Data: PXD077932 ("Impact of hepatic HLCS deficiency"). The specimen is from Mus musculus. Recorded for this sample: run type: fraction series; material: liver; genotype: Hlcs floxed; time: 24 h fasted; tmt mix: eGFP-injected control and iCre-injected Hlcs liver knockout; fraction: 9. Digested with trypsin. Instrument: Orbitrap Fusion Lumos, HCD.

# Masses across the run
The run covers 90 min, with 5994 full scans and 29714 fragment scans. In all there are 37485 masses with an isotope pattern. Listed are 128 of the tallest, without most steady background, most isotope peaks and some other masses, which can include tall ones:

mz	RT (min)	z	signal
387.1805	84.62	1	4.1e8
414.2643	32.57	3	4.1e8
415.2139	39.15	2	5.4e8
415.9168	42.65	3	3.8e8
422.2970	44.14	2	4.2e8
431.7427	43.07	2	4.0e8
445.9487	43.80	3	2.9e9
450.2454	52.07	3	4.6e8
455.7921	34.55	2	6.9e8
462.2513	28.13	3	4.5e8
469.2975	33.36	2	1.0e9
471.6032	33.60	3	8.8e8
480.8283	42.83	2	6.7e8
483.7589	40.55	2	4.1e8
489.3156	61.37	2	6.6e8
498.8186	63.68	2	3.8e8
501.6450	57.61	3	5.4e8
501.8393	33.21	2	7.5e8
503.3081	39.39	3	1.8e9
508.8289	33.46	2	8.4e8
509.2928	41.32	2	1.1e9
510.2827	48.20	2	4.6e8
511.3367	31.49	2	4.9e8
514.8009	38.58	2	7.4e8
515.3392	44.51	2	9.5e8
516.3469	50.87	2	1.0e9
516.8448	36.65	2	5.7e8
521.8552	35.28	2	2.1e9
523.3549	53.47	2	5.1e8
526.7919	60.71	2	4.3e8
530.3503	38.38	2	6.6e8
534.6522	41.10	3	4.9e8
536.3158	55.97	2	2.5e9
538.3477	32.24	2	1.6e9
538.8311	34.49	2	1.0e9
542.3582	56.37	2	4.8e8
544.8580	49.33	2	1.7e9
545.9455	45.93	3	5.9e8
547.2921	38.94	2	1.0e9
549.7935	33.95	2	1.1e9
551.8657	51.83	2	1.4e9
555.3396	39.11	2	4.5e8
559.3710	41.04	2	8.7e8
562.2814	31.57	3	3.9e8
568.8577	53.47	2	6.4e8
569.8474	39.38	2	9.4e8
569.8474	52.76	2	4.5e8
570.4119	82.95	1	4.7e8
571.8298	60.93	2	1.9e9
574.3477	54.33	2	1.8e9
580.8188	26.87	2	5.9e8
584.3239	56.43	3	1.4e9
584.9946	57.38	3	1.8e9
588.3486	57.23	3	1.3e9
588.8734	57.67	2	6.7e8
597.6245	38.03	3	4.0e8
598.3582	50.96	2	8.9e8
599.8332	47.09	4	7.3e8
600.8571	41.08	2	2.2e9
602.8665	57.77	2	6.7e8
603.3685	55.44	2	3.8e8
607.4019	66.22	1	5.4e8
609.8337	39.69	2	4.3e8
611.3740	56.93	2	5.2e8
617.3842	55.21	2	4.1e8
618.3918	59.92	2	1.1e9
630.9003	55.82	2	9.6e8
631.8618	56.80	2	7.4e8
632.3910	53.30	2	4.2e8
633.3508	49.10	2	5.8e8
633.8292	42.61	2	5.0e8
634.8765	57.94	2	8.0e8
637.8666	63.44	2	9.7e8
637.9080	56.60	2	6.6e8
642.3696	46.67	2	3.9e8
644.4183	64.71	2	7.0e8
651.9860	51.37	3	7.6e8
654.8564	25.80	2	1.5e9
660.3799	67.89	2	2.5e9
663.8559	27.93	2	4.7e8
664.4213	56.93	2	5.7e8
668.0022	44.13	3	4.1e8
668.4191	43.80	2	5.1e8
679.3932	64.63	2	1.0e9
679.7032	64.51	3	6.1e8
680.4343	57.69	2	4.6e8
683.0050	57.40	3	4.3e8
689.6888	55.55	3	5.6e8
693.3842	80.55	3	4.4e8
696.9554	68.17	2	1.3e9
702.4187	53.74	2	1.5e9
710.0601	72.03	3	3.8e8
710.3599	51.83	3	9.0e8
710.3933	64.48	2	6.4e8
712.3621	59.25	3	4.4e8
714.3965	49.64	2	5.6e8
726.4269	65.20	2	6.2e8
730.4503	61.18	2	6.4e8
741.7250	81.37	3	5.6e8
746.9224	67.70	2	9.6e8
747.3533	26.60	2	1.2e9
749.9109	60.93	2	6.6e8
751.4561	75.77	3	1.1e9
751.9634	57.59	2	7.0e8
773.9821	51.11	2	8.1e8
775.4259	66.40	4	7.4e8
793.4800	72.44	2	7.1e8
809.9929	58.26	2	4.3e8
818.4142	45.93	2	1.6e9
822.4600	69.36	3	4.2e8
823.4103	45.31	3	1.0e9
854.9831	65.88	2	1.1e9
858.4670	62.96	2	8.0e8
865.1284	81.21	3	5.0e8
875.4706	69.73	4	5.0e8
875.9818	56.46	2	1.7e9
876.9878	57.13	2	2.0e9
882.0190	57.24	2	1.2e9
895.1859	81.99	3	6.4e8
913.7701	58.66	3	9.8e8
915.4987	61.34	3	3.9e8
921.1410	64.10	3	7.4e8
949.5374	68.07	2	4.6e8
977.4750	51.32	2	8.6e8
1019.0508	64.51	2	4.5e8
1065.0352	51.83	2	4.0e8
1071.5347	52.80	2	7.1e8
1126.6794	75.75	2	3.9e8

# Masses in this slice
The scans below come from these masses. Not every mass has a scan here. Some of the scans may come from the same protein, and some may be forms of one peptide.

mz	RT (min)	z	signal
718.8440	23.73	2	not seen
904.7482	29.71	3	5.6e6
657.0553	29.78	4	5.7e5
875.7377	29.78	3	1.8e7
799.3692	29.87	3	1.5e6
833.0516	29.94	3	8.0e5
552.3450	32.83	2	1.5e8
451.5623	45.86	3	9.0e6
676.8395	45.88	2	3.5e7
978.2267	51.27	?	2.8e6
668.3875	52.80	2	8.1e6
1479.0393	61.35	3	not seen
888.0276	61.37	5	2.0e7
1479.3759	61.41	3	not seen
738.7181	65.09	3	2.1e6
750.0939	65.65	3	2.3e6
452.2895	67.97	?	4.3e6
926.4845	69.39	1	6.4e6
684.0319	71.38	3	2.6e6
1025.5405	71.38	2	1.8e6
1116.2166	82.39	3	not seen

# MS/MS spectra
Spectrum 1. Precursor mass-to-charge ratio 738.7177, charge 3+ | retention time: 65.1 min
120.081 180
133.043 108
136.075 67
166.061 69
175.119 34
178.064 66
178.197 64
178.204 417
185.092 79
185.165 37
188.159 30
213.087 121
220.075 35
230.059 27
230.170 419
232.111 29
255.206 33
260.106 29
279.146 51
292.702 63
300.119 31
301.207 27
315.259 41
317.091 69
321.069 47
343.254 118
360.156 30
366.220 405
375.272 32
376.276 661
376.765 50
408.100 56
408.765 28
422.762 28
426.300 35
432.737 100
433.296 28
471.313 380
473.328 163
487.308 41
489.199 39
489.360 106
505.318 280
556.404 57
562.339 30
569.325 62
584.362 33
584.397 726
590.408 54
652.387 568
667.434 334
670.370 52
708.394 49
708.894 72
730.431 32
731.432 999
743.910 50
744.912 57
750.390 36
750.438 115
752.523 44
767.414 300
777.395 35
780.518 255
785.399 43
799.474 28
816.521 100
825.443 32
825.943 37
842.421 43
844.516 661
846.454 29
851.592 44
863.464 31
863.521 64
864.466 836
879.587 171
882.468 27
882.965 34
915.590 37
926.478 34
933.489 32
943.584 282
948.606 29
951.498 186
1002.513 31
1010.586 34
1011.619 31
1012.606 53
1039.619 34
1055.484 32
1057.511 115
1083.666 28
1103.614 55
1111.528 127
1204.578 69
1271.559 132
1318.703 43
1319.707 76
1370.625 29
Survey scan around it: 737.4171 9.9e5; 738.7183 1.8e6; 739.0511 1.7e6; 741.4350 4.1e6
Call: [TMT6plex]-IQLM[Oxidation]IVC[Carbamidomethyl]C[Carbamidomethyl]SPDFEK[TMT6plex]
Conf.: 99%
Labelled peaks: 376.28: y1 | 505.32: y2 | 652.39: y3 | 767.41: y4 | 864.47: y5 | 432.74: y5++ | 951.50: y6 | 1111.53: y7 | 1271.56: y8 | 1370.63: y9 | 343.25: b1 | 471.31: b2 | 584.40: b3 | 731.43: b4 | 844.52: b5 | 943.58: b6 | 1103.61: b7 | 487.31: y2-H2O | 750.39: y4-NH3 | 846.45: y5-H2O | 933.49: y6-H2O | 667.43: b4-CH4SO | 780.52: b5-CH4SO | 879.59: b6-CH4SO | 1039.62: b7-CH4SO | 315.26: a1 | 556.40: a3 | 816.52: a5 | 915.59: a6 | 185.09: internal SP | 213.09: internal PD | 232.11: internal VC[Carbamidomethyl]-CO | 260.11: internal VC[Carbamidomethyl] | 300.12: internal SPD | 321.07: internal C[Carbamidomethyl]C[Carbamidomethyl] | 360.16: internal PDF | 408.10: internal C[Carbamidomethyl]C[Carbamidomethyl]S | 489.20: internal PDFE | 120.08: imm. F | 133.04: imm. C(cam) | 230.17: cleaved tag

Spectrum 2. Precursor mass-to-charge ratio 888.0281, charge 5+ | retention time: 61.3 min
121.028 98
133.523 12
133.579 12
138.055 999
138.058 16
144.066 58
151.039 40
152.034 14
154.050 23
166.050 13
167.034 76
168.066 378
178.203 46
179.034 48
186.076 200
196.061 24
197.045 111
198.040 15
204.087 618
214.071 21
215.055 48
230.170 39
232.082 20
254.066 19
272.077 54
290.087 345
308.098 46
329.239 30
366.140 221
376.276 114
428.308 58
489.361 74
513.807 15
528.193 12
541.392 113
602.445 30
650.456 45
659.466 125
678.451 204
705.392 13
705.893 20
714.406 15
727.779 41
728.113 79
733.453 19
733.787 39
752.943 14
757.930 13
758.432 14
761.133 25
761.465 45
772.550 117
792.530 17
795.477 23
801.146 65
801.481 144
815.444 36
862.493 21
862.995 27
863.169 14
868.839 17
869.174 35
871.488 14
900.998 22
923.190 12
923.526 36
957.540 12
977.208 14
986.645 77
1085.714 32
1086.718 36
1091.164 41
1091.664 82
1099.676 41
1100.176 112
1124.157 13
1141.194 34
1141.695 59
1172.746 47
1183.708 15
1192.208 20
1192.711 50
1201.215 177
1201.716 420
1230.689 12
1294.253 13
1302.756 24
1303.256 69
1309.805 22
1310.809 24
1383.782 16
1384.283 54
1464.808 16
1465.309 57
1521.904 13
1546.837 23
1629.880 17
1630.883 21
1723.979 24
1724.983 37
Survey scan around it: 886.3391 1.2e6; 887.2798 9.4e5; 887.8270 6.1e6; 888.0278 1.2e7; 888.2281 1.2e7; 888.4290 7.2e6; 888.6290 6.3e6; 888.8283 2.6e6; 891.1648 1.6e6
Call: [TMT6plex]-VVLHPN[Glycan:HexNAc4Hex5NeuGc2]HSVVDIGLIK[TMT6plex] with an M+1 precursor
Conf.: 90%
Labelled peaks: 376.28: y1 | 489.36: y2 | 602.45: y3 | 659.47: y4 | 772.55: y5 | 986.65: y7 | 1085.71: y8 | 1172.75: y9 | 1309.81: y10 | 329.24: b1 | 428.31: b2 | 541.39: b3 | 678.45: b4 | 513.81: b7++ | 705.39: b11-NH3++ | 650.46: a4 | 138.06: ox HexNAc fragment | 144.07: ox HexNAc fragment | 168.07: ox HexNAc-2H2O | 186.08: ox HexNAc-H2O | 204.09: ox HexNAc | 290.09: ox NeuGc-H2O | 308.10: ox NeuGc | 366.14: ox HexHexNAc | 528.19: ox Hex2HexNAc | 733.45: Y0+++ | 801.15: Y1+++ | 868.84: Y2+++ | 1099.68: Y0++ | 1201.22: Y1++ | 1302.76: Y2++ | 1383.78: Y3++ | 1464.81: Y4++ | 230.17: cleaved tag | 705.89: b11-NH3++ isotope | 733.79: Y0+++ isotope | 801.48: Y1+++ isotope | 869.17: Y2+++ isotope | 1086.72: y8 isotope | 1100.18: Y0++ isotope | 1201.72: Y1++ isotope | 1303.26: Y2++ isotope | 1310.81: y10 isotope | 1384.28: Y3++ isotope | 1465.31: Y4++ isotope

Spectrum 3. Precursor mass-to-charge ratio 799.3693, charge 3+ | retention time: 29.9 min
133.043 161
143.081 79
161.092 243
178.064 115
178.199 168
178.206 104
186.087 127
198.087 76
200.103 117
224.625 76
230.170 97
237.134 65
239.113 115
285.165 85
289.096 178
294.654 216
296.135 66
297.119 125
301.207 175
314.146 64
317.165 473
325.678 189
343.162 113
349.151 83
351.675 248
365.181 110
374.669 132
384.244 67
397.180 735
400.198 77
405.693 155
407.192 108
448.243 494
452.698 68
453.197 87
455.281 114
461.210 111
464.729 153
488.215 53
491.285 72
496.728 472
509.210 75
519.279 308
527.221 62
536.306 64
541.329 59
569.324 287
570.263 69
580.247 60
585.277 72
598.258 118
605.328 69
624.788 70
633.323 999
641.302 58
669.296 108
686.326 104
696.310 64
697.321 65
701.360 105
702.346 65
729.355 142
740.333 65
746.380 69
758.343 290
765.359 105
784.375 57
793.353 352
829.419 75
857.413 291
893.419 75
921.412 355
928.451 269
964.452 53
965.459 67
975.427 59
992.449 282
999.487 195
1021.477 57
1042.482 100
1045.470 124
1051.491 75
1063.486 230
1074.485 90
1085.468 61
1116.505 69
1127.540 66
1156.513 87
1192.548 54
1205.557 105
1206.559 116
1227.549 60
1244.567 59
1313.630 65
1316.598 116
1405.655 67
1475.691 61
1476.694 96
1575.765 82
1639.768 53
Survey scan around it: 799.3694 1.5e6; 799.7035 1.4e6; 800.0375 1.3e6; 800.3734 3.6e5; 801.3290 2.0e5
Call: [TMT6plex]-AM[Oxidation]ANC[Carbamidomethyl]QAAQGQYVHTGSSGAAA
Conf.: 99%
Labelled peaks: 161.09: y2 | 758.34: y9 | 857.41: y10 | 1205.56: y13 | 1475.69: y16 | 301.21: b1 | 448.24: b2 | 519.28: b3 | 633.32: b4 | 793.35: b5 | 921.41: b6 | 992.45: b7 | 1063.49: b8 | 143.08: y2-H2O | 740.33: y9-H2O | 1316.60: y14-NH3 | 384.24: b2-CH4SO | 455.28: b3-CH4SO | 569.32: b4-CH4SO | 729.36: b5-CH4SO | 928.45: b7-CH4SO | 975.43: b7-NH3 | 999.49: b8-CH4SO | 1045.47: b8-H2O | 1127.54: b9-CH4SO | 1074.49: b19-NH3++ | 491.29: a3 | 605.33: a4 | 765.36: a5 | 893.42: a6 | 964.45: a7 | 200.10: internal GAA | 296.14: internal HTG | 314.15: internal QGQ | 349.15: internal GQY | 400.20: internal YVH | 133.04: imm. C(cam) | 230.17: cleaved tag | 1206.56: y13 isotope | 1476.69: y16 isotope

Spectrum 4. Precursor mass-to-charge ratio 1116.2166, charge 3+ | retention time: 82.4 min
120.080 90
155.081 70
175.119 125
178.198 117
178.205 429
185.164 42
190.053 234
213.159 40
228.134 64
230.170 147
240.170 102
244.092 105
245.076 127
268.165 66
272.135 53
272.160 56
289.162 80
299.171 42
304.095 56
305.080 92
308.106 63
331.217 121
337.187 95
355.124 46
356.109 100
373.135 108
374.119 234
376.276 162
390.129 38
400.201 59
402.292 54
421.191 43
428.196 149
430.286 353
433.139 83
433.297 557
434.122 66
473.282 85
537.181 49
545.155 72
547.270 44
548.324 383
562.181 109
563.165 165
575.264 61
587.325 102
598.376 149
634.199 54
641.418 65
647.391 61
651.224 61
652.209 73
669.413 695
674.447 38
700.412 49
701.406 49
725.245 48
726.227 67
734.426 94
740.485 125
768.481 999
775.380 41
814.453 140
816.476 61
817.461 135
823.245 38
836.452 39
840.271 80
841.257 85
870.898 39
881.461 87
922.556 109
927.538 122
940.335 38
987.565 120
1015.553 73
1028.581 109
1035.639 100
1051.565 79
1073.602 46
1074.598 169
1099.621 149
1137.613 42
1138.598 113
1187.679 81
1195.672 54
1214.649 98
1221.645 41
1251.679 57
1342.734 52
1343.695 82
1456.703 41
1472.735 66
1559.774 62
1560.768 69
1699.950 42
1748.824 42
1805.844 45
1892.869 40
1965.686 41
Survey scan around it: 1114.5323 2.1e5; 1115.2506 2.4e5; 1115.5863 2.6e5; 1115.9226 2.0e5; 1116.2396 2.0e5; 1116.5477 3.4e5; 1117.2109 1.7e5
Call: [Acetyl]-M[Oxidation]DEEYDVIVLGTGLTEC[Carbamidomethyl]ILSGIM[Oxidation]SVNGK[TMT6plex]
Conf.: 90%
Labelled peaks: 376.28: y1 | 433.30: y2 | 1137.61: y9 | 190.05: b1 | 305.08: b2 | 434.12: b3 | 563.17: b4 | 726.23: b5 | 841.26: b6 | 816.48: y6-CH4SO | 545.16: b4-H2O | 823.25: b6-H2O | 230.17: cleaved tag
Likely interfering peptide: [TMT6plex]-TVPAAVPGIC[Carbamidomethyl]FLSGGMSEEDATLNLNAINR, 3+, precursor 1116.24. Ions: 175.12: y1 | 289.16: y2 | 430.29: b2 | 473.28: y4 | 587.33: y5 | 598.38: b4 | 669.41: b5 | 700.41: y6 | 768.48: b6 | 814.45: y7 | 922.56: b8 | 927.54: y8 | 1028.58: y9 | 1035.64: b9 | 1099.62: y10 | 1195.67: b10 | 1214.65: y11 | 1342.73: b11 | 1343.70: y12 | 1472.74: y13 | 1559.77: y14

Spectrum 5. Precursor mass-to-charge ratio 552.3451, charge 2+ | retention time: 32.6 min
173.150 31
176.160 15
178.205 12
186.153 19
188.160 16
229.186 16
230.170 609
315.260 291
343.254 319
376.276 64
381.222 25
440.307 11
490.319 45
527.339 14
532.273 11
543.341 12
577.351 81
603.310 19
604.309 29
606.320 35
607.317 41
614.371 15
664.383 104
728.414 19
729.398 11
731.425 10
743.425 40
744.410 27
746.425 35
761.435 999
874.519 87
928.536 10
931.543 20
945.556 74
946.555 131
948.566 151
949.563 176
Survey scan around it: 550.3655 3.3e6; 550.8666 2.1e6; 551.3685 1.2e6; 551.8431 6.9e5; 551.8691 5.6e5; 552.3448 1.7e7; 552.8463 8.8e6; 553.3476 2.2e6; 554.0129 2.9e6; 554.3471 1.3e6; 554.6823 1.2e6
Call: [TMT6plex]-IPSSGGK[TMT6plex]
Conf.: 98%
Labelled peaks: 376.28: y1 | 490.32: y3 | 577.35: y4 | 664.38: y5 | 761.44: y6 | 381.22: y6++ | 343.25: b1 | 440.31: b2 | 527.34: b3 | 614.37: b4 | 728.41: b6 | 743.43: y6-H2O | 744.41: y6-NH3 | 315.26: a1 | 543.34: precursor-H2O++ | 230.17: cleaved tag

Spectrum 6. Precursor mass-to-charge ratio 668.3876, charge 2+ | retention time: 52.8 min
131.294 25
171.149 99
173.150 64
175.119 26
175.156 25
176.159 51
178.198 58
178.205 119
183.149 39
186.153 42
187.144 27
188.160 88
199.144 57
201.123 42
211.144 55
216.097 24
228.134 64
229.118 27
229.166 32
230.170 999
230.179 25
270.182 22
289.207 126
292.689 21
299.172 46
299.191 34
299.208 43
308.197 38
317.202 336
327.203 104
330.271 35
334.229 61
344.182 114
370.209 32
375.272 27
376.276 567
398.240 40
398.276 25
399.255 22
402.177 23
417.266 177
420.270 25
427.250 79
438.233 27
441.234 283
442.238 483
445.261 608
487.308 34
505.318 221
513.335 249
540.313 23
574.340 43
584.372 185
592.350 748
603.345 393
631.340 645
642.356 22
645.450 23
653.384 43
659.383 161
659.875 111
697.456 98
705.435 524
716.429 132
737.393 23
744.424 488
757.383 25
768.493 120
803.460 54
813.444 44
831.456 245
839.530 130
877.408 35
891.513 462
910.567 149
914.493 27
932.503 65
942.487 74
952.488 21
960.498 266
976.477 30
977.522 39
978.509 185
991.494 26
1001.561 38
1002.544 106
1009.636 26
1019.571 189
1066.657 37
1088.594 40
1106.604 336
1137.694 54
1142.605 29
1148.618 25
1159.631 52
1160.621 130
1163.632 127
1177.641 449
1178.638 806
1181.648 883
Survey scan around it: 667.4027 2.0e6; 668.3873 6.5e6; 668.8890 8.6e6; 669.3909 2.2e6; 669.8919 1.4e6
Call: [TMT6plex]-SQWLSEK[TMT6plex]
Conf.: 99%
Labelled peaks: 376.28: y1 | 505.32: y2 | 592.35: y3 | 705.44: y4 | 891.51: y5 | 1019.57: y6 | 317.20: b1 | 445.26: b2 | 631.34: b3 | 744.42: b4 | 831.46: b5 | 960.50: b6 | 487.31: y2-H2O | 574.34: y3-H2O | 1001.56: y6-H2O | 1002.54: y6-NH3 | 427.25: b2-H2O | 813.44: b5-H2O | 942.49: b6-H2O | 289.21: a1 | 417.27: a2 | 603.35: a3 | 716.43: a4 | 803.46: a5 | 932.50: a6 | 659.38: precursor-H2O++ | 659.88: precursor-NH3++ | 201.12: internal LS | 230.17: cleaved tag

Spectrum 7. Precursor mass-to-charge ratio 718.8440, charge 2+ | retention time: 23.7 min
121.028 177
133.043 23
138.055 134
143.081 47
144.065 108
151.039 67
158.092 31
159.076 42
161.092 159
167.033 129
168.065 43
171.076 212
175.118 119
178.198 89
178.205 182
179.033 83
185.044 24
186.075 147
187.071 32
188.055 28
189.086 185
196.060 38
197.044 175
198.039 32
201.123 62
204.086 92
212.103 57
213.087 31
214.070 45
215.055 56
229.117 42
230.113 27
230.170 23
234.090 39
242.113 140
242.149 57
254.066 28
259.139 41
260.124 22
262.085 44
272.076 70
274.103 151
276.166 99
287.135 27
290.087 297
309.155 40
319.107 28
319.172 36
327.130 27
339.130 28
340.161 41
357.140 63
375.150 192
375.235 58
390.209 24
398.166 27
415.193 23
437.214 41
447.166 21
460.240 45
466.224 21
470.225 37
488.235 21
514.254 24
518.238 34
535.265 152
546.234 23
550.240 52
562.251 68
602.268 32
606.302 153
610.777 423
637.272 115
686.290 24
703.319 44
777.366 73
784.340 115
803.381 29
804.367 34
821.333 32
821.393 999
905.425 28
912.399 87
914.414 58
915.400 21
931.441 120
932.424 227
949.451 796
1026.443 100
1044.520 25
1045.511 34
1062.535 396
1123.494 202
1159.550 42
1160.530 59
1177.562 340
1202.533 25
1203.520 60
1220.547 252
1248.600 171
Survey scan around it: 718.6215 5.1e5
Call: TSADLQTNAC[Carbamidomethyl]VTR
Conf.: 99%
Labelled peaks: 175.12: y1 | 276.17: y2 | 375.24: y3 | 535.27: y4 | 606.30: y5 | 821.39: y7 | 949.45: y8 | 1062.54: y9 | 1177.56: y10 | 1248.60: y11 | 189.09: b2 | 260.12: b3 | 375.15: b4 | 488.24: b5 | 158.09: y1-NH3 | 259.14: y2-NH3 | 518.24: y4-NH3 | 703.32: y6-NH3 | 803.38: y7-H2O | 804.37: y7-NH3 | 931.44: y8-H2O | 932.42: y8-NH3 | 466.22: y8-H2O++ | 1044.52: y9-H2O | 1045.51: y9-NH3 | 1159.55: y10-H2O | 1160.53: y10-NH3 | 171.08: b2-H2O | 242.11: b3-H2O | 357.14: b4-H2O | 470.23: b5-H2O | 161.09: a2 | 460.24: a5 | 159.08: internal SA | 187.07: internal AD | 201.12: internal VT | 212.10: internal QT-H2O | 229.12: internal DL | 230.11: internal QT | 242.15: internal LQ | 274.10: internal SAD | 287.14: internal TNA | 415.19: internal QTNA | 447.17: internal TNAC[Carbamidomethyl] | 133.04: imm. C(cam)

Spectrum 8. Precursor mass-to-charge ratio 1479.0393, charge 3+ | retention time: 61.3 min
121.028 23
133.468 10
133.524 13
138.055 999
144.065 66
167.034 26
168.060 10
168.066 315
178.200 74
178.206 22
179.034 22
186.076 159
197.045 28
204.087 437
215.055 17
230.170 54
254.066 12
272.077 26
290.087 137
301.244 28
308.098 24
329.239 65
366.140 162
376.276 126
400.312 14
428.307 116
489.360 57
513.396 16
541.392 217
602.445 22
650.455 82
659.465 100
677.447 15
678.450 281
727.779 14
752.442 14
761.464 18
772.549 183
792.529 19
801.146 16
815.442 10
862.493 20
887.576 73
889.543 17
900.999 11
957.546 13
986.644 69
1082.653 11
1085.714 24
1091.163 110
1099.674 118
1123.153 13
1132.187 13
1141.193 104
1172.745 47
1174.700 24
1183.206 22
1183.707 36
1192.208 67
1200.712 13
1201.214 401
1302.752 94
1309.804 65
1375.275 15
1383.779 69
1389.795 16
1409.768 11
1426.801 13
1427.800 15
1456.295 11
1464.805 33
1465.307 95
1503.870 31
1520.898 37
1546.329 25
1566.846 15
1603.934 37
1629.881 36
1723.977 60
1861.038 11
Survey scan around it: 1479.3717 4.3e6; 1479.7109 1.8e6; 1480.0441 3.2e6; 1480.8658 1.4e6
Call: [TMT6plex]-VVLHPN[Glycan:HexNAc4Hex5NeuGc2]HSVVDIGLIK[TMT6plex]
Conf.: 90%
Labelled peaks: 376.28: y1 | 489.36: y2 | 602.45: y3 | 659.47: y4 | 772.55: y5 | 887.58: y6 | 986.64: y7 | 1085.71: y8 | 1172.75: y9 | 1309.80: y10 | 1520.90: y12 | 329.24: b1 | 428.31: b2 | 541.39: b3 | 678.45: b4 | 889.54: b6 | 1426.80: b11 | 1503.87: y12-NH3 | 752.44: y12-NH3++ | 1409.77: b11-NH3 | 301.24: a1 | 400.31: a2 | 513.40: a3 | 650.46: a4 | 138.06: ox HexNAc fragment | 144.07: ox HexNAc fragment | 168.07: ox HexNAc-2H2O | 186.08: ox HexNAc-H2O | 204.09: ox HexNAc | 290.09: ox NeuGc-H2O | 308.10: ox NeuGc | 366.14: ox HexHexNAc | 801.15: Y1+++ | 1099.67: Y0++ | 1201.21: Y1++ | 1302.75: Y2++ | 1383.78: Y3++ | 1464.81: Y4++ | 230.17: cleaved tag | 1427.80: b11 isotope | 1465.31: Y4++ isotope

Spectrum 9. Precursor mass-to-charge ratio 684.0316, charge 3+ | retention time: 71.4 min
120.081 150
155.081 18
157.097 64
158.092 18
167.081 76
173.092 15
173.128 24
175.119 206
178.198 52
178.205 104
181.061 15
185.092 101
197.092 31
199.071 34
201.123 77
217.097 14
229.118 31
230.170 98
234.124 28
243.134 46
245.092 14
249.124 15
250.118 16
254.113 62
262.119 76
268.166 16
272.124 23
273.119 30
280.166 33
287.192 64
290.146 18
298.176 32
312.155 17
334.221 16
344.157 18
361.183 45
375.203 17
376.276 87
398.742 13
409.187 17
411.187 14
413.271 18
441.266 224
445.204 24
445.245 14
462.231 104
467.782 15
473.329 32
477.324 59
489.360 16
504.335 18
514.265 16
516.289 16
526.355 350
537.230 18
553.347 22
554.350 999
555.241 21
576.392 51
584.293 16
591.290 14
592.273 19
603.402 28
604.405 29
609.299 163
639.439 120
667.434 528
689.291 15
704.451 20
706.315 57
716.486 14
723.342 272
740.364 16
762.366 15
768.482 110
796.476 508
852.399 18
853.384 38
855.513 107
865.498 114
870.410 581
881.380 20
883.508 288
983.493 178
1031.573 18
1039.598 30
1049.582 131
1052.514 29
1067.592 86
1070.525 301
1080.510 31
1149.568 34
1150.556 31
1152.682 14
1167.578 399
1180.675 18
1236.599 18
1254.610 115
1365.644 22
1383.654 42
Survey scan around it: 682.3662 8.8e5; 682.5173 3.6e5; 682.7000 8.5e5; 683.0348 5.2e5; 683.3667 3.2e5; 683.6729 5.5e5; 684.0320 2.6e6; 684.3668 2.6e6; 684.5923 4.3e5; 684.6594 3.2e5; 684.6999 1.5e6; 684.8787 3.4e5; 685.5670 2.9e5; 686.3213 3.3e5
Call: [TMT6plex]-GPGLLESPSIFNFTADR
Conf.: 99%
Labelled peaks: 175.12: y1 | 290.15: y2 | 361.18: y3 | 462.23: y4 | 609.30: y5 | 723.34: y6 | 870.41: y7 | 983.49: y8 | 1070.53: y9 | 1167.58: y10 | 584.29: y10++ | 1254.61: y11 | 1383.65: y12 | 287.19: b1 | 441.27: b3 | 554.35: b4 | 667.43: b5 | 796.48: b6 | 883.51: b7 | 1067.59: b9 | 1180.68: b10 | 158.09: y1-NH3 | 273.12: y2-NH3 | 344.16: y3-NH3 | 445.20: y4-NH3 | 591.29: y5-H2O | 592.27: y5-NH3 | 706.32: y6-NH3 | 852.40: y7-H2O | 853.38: y7-NH3 | 1052.51: y9-H2O | 1149.57: y10-H2O | 1150.56: y10-NH3 | 1236.60: y11-H2O | 1365.64: y12-H2O | 740.36: y13-NH3++ | 865.50: b7-H2O | 1049.58: b9-H2O | 413.27: a3 | 526.36: a4 | 639.44: a5 | 768.48: a6 | 855.51: a7 | 1039.60: a9 | 1152.68: a10 | 155.08: internal PG | 157.10: internal SP-CO | 167.08: internal SP-H2O | 173.09: internal TA | 173.13: internal SI-CO | 185.09: internal SP | 201.12: internal SI | 234.12: internal FN-CO | 243.13: internal LE | 249.12: internal FT | 254.11: internal SPS-H2O | 262.12: internal FN | 268.17: internal PGL | 272.12: internal SPS | 280.17: internal PSI-H2O | 298.18: internal PSI | 375.20: internal IFN | 409.19: internal FNF | 445.25: internal PSIF | 120.08: imm. F | 230.17: cleaved tag

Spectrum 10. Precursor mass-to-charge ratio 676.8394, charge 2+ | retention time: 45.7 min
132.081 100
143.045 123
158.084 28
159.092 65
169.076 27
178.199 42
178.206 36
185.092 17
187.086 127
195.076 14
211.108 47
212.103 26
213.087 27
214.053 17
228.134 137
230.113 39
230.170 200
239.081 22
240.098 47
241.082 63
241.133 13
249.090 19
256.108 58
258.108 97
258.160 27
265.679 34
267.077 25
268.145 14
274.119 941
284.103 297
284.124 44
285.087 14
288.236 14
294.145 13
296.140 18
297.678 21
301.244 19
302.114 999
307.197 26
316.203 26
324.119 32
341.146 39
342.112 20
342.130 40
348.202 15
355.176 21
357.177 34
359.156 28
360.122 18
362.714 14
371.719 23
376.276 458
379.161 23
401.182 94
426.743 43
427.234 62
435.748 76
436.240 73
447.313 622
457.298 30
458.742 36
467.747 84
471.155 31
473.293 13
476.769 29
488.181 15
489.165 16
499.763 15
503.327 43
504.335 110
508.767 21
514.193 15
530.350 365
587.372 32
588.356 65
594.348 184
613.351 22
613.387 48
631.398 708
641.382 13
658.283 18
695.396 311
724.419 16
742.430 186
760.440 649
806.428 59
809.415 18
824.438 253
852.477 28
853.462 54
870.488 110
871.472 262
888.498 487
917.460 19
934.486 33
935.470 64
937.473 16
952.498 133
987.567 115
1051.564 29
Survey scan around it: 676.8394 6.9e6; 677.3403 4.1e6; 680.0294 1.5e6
Call: DWVQETM[Oxidation]AK[TMT6plex]
Conf.: 99%
Labelled peaks: 376.28: y1 | 447.31: y2 | 594.35: y3 | 695.40: y4 | 348.20: y4++ | 824.44: y5 | 952.50: y6 | 1051.56: y7 | 302.11: b2 | 401.18: b3 | 658.28: b5 | 530.35: y3-CH4SO | 631.40: y4-CH4SO | 316.20: y4-CH4SO++ | 760.44: y5-CH4SO | 806.43: y5-H2O | 888.50: y6-CH4SO | 934.49: y6-H2O | 935.47: y6-NH3 | 467.75: y6-H2O++ | 987.57: y7-CH4SO | 284.10: b2-H2O | 274.12: a2 | 228.13: internal VQ | 230.11: internal QE-CO | 240.10: internal QE-H2O | 249.09: internal TM[Oxidation] | 258.11: internal QE | 341.15: internal QET-H2O | 357.18: internal VQE | 359.16: internal QET | 159.09: imm. W | 230.17: cleaved tag

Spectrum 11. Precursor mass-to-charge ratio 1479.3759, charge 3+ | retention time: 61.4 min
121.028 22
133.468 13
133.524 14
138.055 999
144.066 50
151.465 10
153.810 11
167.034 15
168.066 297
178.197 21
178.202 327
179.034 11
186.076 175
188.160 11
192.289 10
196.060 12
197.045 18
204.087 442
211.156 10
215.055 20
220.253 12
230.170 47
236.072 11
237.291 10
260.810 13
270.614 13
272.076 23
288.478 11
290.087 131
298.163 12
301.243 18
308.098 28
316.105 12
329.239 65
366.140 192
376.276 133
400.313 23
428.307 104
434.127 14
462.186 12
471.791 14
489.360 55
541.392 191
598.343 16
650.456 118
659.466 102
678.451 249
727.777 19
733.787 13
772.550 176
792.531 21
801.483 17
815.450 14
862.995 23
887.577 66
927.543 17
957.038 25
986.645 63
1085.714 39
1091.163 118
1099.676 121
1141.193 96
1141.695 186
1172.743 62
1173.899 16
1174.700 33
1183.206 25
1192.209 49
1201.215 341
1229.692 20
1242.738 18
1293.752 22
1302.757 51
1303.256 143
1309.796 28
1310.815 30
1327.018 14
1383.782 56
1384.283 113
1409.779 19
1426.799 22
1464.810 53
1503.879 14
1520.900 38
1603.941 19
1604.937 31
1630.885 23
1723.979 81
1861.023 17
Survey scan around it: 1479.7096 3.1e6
Call: [TMT6plex]-VVLHPN[Glycan:HexNAc4Hex5NeuGc2]HSVVDIGLIK[TMT6plex] with an M+1 precursor
Conf.: 90%
Labelled peaks: 376.28: y1 | 489.36: y2 | 659.47: y4 | 772.55: y5 | 887.58: y6 | 986.65: y7 | 1085.71: y8 | 1172.74: y9 | 1309.80: y10 | 1520.90: y12 | 329.24: b1 | 428.31: b2 | 541.39: b3 | 678.45: b4 | 1426.80: b11 | 1503.88: y12-NH3 | 598.34: b9-NH3++ | 1409.78: b11-NH3 | 301.24: a1 | 400.31: a2 | 650.46: a4 | 138.06: ox HexNAc fragment | 144.07: ox HexNAc fragment | 168.07: ox HexNAc-2H2O | 186.08: ox HexNAc-H2O | 204.09: ox HexNAc | 290.09: ox NeuGc-H2O | 308.10: ox NeuGc | 366.14: ox HexHexNAc | 1099.68: Y0++ | 1201.22: Y1++ | 1302.76: Y2++ | 1383.78: Y3++ | 1464.81: Y4++ | 230.17: cleaved tag | 1303.26: Y2++ isotope | 1384.28: Y3++ isotope

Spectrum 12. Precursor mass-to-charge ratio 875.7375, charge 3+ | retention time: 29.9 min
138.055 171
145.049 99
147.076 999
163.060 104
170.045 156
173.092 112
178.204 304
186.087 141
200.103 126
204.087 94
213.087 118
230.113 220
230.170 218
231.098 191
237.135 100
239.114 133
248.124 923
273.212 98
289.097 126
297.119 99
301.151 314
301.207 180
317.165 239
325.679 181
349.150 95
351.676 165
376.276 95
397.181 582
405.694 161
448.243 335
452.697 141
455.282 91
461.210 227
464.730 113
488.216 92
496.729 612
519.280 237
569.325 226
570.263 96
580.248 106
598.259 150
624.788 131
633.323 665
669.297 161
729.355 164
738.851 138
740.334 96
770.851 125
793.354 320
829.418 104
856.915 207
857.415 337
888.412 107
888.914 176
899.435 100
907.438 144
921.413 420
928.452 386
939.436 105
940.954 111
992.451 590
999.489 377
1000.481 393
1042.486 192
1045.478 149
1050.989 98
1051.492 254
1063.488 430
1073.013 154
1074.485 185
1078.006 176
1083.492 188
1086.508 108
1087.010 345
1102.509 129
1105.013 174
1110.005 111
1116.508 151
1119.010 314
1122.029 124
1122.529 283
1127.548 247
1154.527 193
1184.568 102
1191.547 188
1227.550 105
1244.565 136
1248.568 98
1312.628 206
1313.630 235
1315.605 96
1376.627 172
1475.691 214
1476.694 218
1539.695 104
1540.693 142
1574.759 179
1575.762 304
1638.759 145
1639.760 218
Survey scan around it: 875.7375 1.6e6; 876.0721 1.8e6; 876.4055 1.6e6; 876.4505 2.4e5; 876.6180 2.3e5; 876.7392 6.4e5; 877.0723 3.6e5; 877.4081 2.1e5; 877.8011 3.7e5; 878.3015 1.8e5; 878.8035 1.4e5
Compared with scan 3, the neutral mass is about 229.10 Da heavier. The peaks in common include that scan's b1, b2, b3, b4, b5, b6, b7 and b8.
Call: [TMT6plex]-AM[Oxidation]ANC[Carbamidomethyl]QAAQGQYVHTGSSGAAATQ
Conf.: 99%
Labelled peaks: 147.08: y1 | 248.12: y2 | 301.21: b1 | 448.24: b2 | 519.28: b3 | 633.32: b4 | 793.35: b5 | 921.41: b6 | 992.45: b7 | 1063.49: b8 | 1191.55: b9 | 1248.57: b10 | 1376.63: b11 | 1539.70: b12 | 1638.76: b13 | 888.41: b14++ | 230.11: y2-H2O | 231.10: y2-NH3 | 301.15: y3-H2O | 455.28: b3-CH4SO | 569.33: b4-CH4SO | 729.36: b5-CH4SO | 857.42: b6-CH4SO | 928.45: b7-CH4SO | 999.49: b8-CH4SO | 1045.48: b8-H2O | 1127.55: b9-CH4SO | 1184.57: b10-CH4SO | 1312.63: b11-CH4SO | 1475.69: b12-CH4SO | 1574.76: b13-CH4SO | 1074.49: b19-NH3++ | 273.21: a1 | 200.10: internal GAA | 349.15: internal GQY | 230.17: cleaved tag | 888.91: b14++ isotope | 1313.63: b11-CH4SO isotope | 1476.69: b12-CH4SO isotope | 1540.69: b12 isotope | 1575.76: b13-CH4SO isotope | 1639.76: b13 isotope

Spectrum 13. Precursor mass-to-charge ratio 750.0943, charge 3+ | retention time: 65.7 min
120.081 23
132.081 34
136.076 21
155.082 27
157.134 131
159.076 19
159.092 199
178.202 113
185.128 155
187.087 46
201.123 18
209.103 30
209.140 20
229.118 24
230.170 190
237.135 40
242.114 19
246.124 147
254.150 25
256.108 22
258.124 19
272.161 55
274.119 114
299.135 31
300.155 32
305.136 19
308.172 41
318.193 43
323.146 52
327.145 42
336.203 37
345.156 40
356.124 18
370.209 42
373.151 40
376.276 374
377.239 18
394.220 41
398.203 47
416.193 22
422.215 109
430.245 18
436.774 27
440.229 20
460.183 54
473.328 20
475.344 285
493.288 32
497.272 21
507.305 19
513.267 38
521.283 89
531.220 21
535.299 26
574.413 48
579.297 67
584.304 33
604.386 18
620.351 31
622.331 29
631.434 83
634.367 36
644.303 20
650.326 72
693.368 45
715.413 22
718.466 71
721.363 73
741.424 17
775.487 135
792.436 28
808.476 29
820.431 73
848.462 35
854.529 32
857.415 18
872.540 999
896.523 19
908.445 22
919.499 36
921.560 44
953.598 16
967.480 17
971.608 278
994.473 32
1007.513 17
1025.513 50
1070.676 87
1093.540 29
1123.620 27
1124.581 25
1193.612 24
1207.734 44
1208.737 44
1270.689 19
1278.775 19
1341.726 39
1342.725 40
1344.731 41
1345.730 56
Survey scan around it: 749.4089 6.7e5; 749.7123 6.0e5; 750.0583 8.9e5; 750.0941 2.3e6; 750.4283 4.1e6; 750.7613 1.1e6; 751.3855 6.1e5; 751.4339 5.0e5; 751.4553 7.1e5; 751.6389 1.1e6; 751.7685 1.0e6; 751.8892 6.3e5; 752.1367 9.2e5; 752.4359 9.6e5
Call: IASWADIVNAHVVPGSGVVK[TMT6plex]
Conf.: 99%
Labelled peaks: 376.28: y1 | 475.34: y2 | 574.41: y3 | 631.43: y4 | 718.47: y5 | 775.49: y6 | 872.54: y7 | 436.77: y7++ | 971.61: y8 | 1070.68: y9 | 1207.73: y10 | 1278.78: y11 | 185.13: b2 | 272.16: b3 | 644.30: b6 | 854.53: y7-H2O | 953.60: y8-H2O | 254.15: b3-H2O | 440.23: b4-H2O | 157.13: a2 | 155.08: internal PG | 159.08: internal AS | 201.12: internal DI-CO | 209.10: internal AH | 209.14: internal HV-CO | 229.12: internal DI | 237.14: internal HV | 242.11: internal PGS | 246.12: internal SW-CO | 256.11: internal SW-H2O | 258.12: internal WA | 274.12: internal SW | 299.14: internal PGSG | 300.16: internal ADI | 308.17: internal AHV | 323.15: internal NAH | 327.15: internal ASW-H2O | 336.20: internal HVV | 345.16: internal ASW | 373.15: internal WAD | 398.20: internal PGSGV | 416.19: internal ASWA | 422.22: internal VNAH | 460.18: internal SWAD | 497.27: internal PGSGVV | 159.09: imm. W | 230.17: cleaved tag | 1208.74: y10 isotope

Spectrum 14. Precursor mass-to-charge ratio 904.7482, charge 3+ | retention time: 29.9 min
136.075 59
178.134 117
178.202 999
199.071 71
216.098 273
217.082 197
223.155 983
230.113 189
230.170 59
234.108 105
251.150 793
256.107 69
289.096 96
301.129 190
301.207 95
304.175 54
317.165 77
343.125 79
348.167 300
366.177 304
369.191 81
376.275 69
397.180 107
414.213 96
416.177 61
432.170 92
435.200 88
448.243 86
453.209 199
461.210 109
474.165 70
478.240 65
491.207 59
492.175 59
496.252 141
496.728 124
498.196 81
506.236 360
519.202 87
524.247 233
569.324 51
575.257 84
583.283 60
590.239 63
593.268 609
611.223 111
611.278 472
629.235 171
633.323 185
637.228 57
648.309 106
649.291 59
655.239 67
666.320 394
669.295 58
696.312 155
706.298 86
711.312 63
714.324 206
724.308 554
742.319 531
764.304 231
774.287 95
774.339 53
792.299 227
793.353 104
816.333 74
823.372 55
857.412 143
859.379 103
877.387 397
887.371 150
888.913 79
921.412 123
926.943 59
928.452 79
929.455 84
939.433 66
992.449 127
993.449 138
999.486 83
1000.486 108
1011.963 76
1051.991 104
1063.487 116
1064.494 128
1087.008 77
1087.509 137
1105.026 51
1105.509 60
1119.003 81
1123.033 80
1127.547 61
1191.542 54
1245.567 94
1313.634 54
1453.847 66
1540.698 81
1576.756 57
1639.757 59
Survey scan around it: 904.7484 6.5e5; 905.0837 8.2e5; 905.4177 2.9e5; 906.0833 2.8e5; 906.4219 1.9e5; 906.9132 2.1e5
Against scan 12, this peptide measures about 87.03 Da heavier. The peaks in common include scan 12's b1, b2, b4, b5, b6, b7, b8 and b9. Moved by the same mass: scan 12's y1 to 234.11 (y2 here).
Call: [TMT6plex]-AM[Oxidation]ANC[Carbamidomethyl]QAAQGQYVHTGSSGAAATQS
Conf.: 90%
Labelled peaks: 234.11: y2 | 301.21: b1 | 448.24: b2 | 633.32: b4 | 793.35: b5 | 921.41: b6 | 992.45: b7 | 1063.49: b8 | 1191.54: b9 | 216.10: y2-H2O | 217.08: y2-NH3 | 569.32: b4-CH4SO | 857.41: b6-CH4SO | 928.45: b7-CH4SO | 999.49: b8-CH4SO | 1127.55: b9-CH4SO | 136.08: imm. Y | 230.17: cleaved tag | 929.46: b7-CH4SO isotope | 993.45: b7 isotope | 1064.49: b8 isotope

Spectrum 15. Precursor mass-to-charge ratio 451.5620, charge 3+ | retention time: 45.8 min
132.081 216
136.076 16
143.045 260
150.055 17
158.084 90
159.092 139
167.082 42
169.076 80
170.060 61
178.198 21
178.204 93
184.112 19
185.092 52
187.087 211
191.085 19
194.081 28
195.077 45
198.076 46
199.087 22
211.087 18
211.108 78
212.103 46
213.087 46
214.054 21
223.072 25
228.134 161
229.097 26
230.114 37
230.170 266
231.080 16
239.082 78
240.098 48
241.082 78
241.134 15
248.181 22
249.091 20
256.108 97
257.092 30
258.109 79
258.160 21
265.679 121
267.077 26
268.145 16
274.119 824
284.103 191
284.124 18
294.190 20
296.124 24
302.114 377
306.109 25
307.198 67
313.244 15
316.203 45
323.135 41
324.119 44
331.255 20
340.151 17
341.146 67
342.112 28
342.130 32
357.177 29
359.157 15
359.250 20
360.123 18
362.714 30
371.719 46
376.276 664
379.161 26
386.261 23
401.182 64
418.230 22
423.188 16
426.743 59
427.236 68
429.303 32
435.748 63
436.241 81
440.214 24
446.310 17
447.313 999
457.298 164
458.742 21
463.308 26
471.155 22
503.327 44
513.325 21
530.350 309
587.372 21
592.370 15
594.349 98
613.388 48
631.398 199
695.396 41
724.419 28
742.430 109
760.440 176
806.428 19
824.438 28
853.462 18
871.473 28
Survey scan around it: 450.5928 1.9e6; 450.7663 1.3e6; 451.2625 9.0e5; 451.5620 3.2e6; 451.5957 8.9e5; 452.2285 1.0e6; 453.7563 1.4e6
Same neutral mass as scan 10, in a different charge state and at about the same time. The peaks in common include scan 10's b2, b3, y1, y2, y3, y4 and y5.
Call: DWVQETM[Oxidation]AK[TMT6plex]
Conf.: 99%
Labelled peaks: 376.28: y1 | 447.31: y2 | 594.35: y3 | 695.40: y4 | 824.44: y5 | 302.11: b2 | 401.18: b3 | 359.25: y1-NH3 | 429.30: y2-H2O | 530.35: y3-CH4SO | 631.40: y4-CH4SO | 760.44: y5-CH4SO | 806.43: y5-H2O | 284.10: b2-H2O | 274.12: a2 | 228.13: internal VQ | 230.11: internal QE-CO | 231.08: internal TM[Oxidation]-H2O | 240.10: internal QE-H2O | 249.09: internal TM[Oxidation] | 258.11: internal QE | 341.15: internal QET-H2O | 357.18: internal VQE | 359.16: internal QET | 159.09: imm. W | 230.17: cleaved tag

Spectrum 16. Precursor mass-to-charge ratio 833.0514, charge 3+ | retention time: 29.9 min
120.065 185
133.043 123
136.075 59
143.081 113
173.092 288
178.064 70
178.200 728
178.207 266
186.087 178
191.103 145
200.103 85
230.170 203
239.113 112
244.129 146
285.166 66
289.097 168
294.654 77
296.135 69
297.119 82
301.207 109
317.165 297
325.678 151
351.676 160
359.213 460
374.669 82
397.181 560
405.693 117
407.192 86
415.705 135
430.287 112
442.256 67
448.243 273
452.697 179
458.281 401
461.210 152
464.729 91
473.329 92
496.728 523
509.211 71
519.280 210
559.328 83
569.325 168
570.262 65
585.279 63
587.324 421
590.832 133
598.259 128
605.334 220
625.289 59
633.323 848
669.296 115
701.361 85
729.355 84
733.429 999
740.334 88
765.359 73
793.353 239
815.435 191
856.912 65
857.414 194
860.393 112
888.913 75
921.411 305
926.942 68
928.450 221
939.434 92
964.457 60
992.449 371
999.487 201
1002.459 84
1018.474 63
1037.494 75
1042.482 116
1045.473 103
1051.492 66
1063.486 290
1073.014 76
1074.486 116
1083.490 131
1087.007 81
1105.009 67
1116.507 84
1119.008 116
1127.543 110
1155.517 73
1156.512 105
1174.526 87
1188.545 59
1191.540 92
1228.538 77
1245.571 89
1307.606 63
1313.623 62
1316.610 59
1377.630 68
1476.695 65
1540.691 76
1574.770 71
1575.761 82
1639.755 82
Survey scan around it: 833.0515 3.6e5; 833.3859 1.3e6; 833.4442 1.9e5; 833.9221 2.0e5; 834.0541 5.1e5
Against scan 3, this peptide measures about 101.05 Da heavier. Shared peaks include scan 3's b1, b2, b3, b4, b5, b6, b7 and b8.
Call: [TMT6plex]-AM[Oxidation]ANC[Carbamidomethyl]QAAQGQYVHTGSSGAAAT
Conf.: 99%
Labelled peaks: 120.07: y1 | 191.10: y2 | 625.29: y13++ | 301.21: b1 | 448.24: b2 | 519.28: b3 | 633.32: b4 | 793.35: b5 | 921.41: b6 | 992.45: b7 | 1063.49: b8 | 1191.54: b9 | 173.09: y2-H2O | 244.13: y3-H2O | 569.33: b4-CH4SO | 729.36: b5-CH4SO | 857.41: b6-CH4SO | 928.45: b7-CH4SO | 999.49: b8-CH4SO | 1045.47: b8-H2O | 1127.54: b9-CH4SO | 1174.53: b9-NH3 | 765.36: a5 | 964.46: a7 | 200.10: internal GAA | 296.14: internal HTG | 133.04: imm. C(cam) | 136.08: imm. Y | 230.17: cleaved tag

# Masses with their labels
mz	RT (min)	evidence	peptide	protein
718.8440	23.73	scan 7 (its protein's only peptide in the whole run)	TSADLQTNAC[Carbamidomethyl]VTR	As3mt (rests on one peptide)
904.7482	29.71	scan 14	[TMT6plex]-AM[Oxidation]ANC[Carbamidomethyl]QAAQGQYVHTGSSGAAATQS	Aldob
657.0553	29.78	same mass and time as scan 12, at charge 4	[TMT6plex]-AM[Oxidation]ANC[Carbamidomethyl]QAAQGQYVHTGSSGAAATQ	Aldob
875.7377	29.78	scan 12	[TMT6plex]-AM[Oxidation]ANC[Carbamidomethyl]QAAQGQYVHTGSSGAAATQ	Aldob
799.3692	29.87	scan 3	[TMT6plex]-AM[Oxidation]ANC[Carbamidomethyl]QAAQGQYVHTGSSGAAA	Aldob
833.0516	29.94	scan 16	[TMT6plex]-AM[Oxidation]ANC[Carbamidomethyl]QAAQGQYVHTGSSGAAAT	Aldob
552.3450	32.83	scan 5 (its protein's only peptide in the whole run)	[TMT6plex]-IPSSGGK[TMT6plex]	Olfr367 (rests on one peptide)
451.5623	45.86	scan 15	DWVQETM[Oxidation]AK[TMT6plex]	Hp
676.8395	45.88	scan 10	DWVQETM[Oxidation]AK[TMT6plex]	Hp
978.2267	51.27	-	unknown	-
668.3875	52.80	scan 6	[TMT6plex]-SQWLSEK[TMT6plex]	Gstm3 (or a close relative)
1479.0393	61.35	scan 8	[TMT6plex]-VVLHPN[Glycan:HexNAc4Hex5NeuGc2]HSVVDIGLIK[TMT6plex]	Hp
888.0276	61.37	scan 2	[TMT6plex]-VVLHPN[Glycan:HexNAc4Hex5NeuGc2]HSVVDIGLIK[TMT6plex] with an M+1 precursor	Hp
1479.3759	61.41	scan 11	[TMT6plex]-VVLHPN[Glycan:HexNAc4Hex5NeuGc2]HSVVDIGLIK[TMT6plex] with an M+1 precursor	Hp
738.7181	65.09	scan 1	[TMT6plex]-IQLM[Oxidation]IVC[Carbamidomethyl]C[Carbamidomethyl]SPDFEK[TMT6plex]	Gstm3
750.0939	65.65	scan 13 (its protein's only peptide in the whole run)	IASWADIVNAHVVPGSGVVK[TMT6plex]	Umps (rests on one peptide)
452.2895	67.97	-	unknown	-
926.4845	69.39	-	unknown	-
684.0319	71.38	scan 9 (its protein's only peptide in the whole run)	[TMT6plex]-GPGLLESPSIFNFTADR	Larp4b (rests on one peptide)
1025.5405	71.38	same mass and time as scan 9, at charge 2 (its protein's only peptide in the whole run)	[TMT6plex]-GPGLLESPSIFNFTADR	Larp4b (rests on one peptide)
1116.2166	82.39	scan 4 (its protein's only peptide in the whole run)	[Acetyl]-M[Oxidation]DEEYDVIVLGTGLTEC[Carbamidomethyl]ILSGIM[Oxidation]SVNGK[TMT6plex]	Gdi1 (rests on one peptide)

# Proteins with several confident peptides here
- Scans 1 and 6: 2 peptides of Glutathione S-transferase Mu 3 (Gstm3, P19639). These scans cover residues 44-50 and 109-122 of its 218 residues. 1 of the peptides could also come from a close relative.
- Scans 2, 8, 10, 11 and 15: 2 peptides of Haptoglobin (Hp, Q61646). These scans cover residues 177-192 and 338-346 of its 347 residues.
- Scans 3, 12, 14 and 16: 4 peptides of Fructose-bisphosphate aldolase B (Aldob, Q91Y97). These scans cover residues 332-356 of its 364 residues.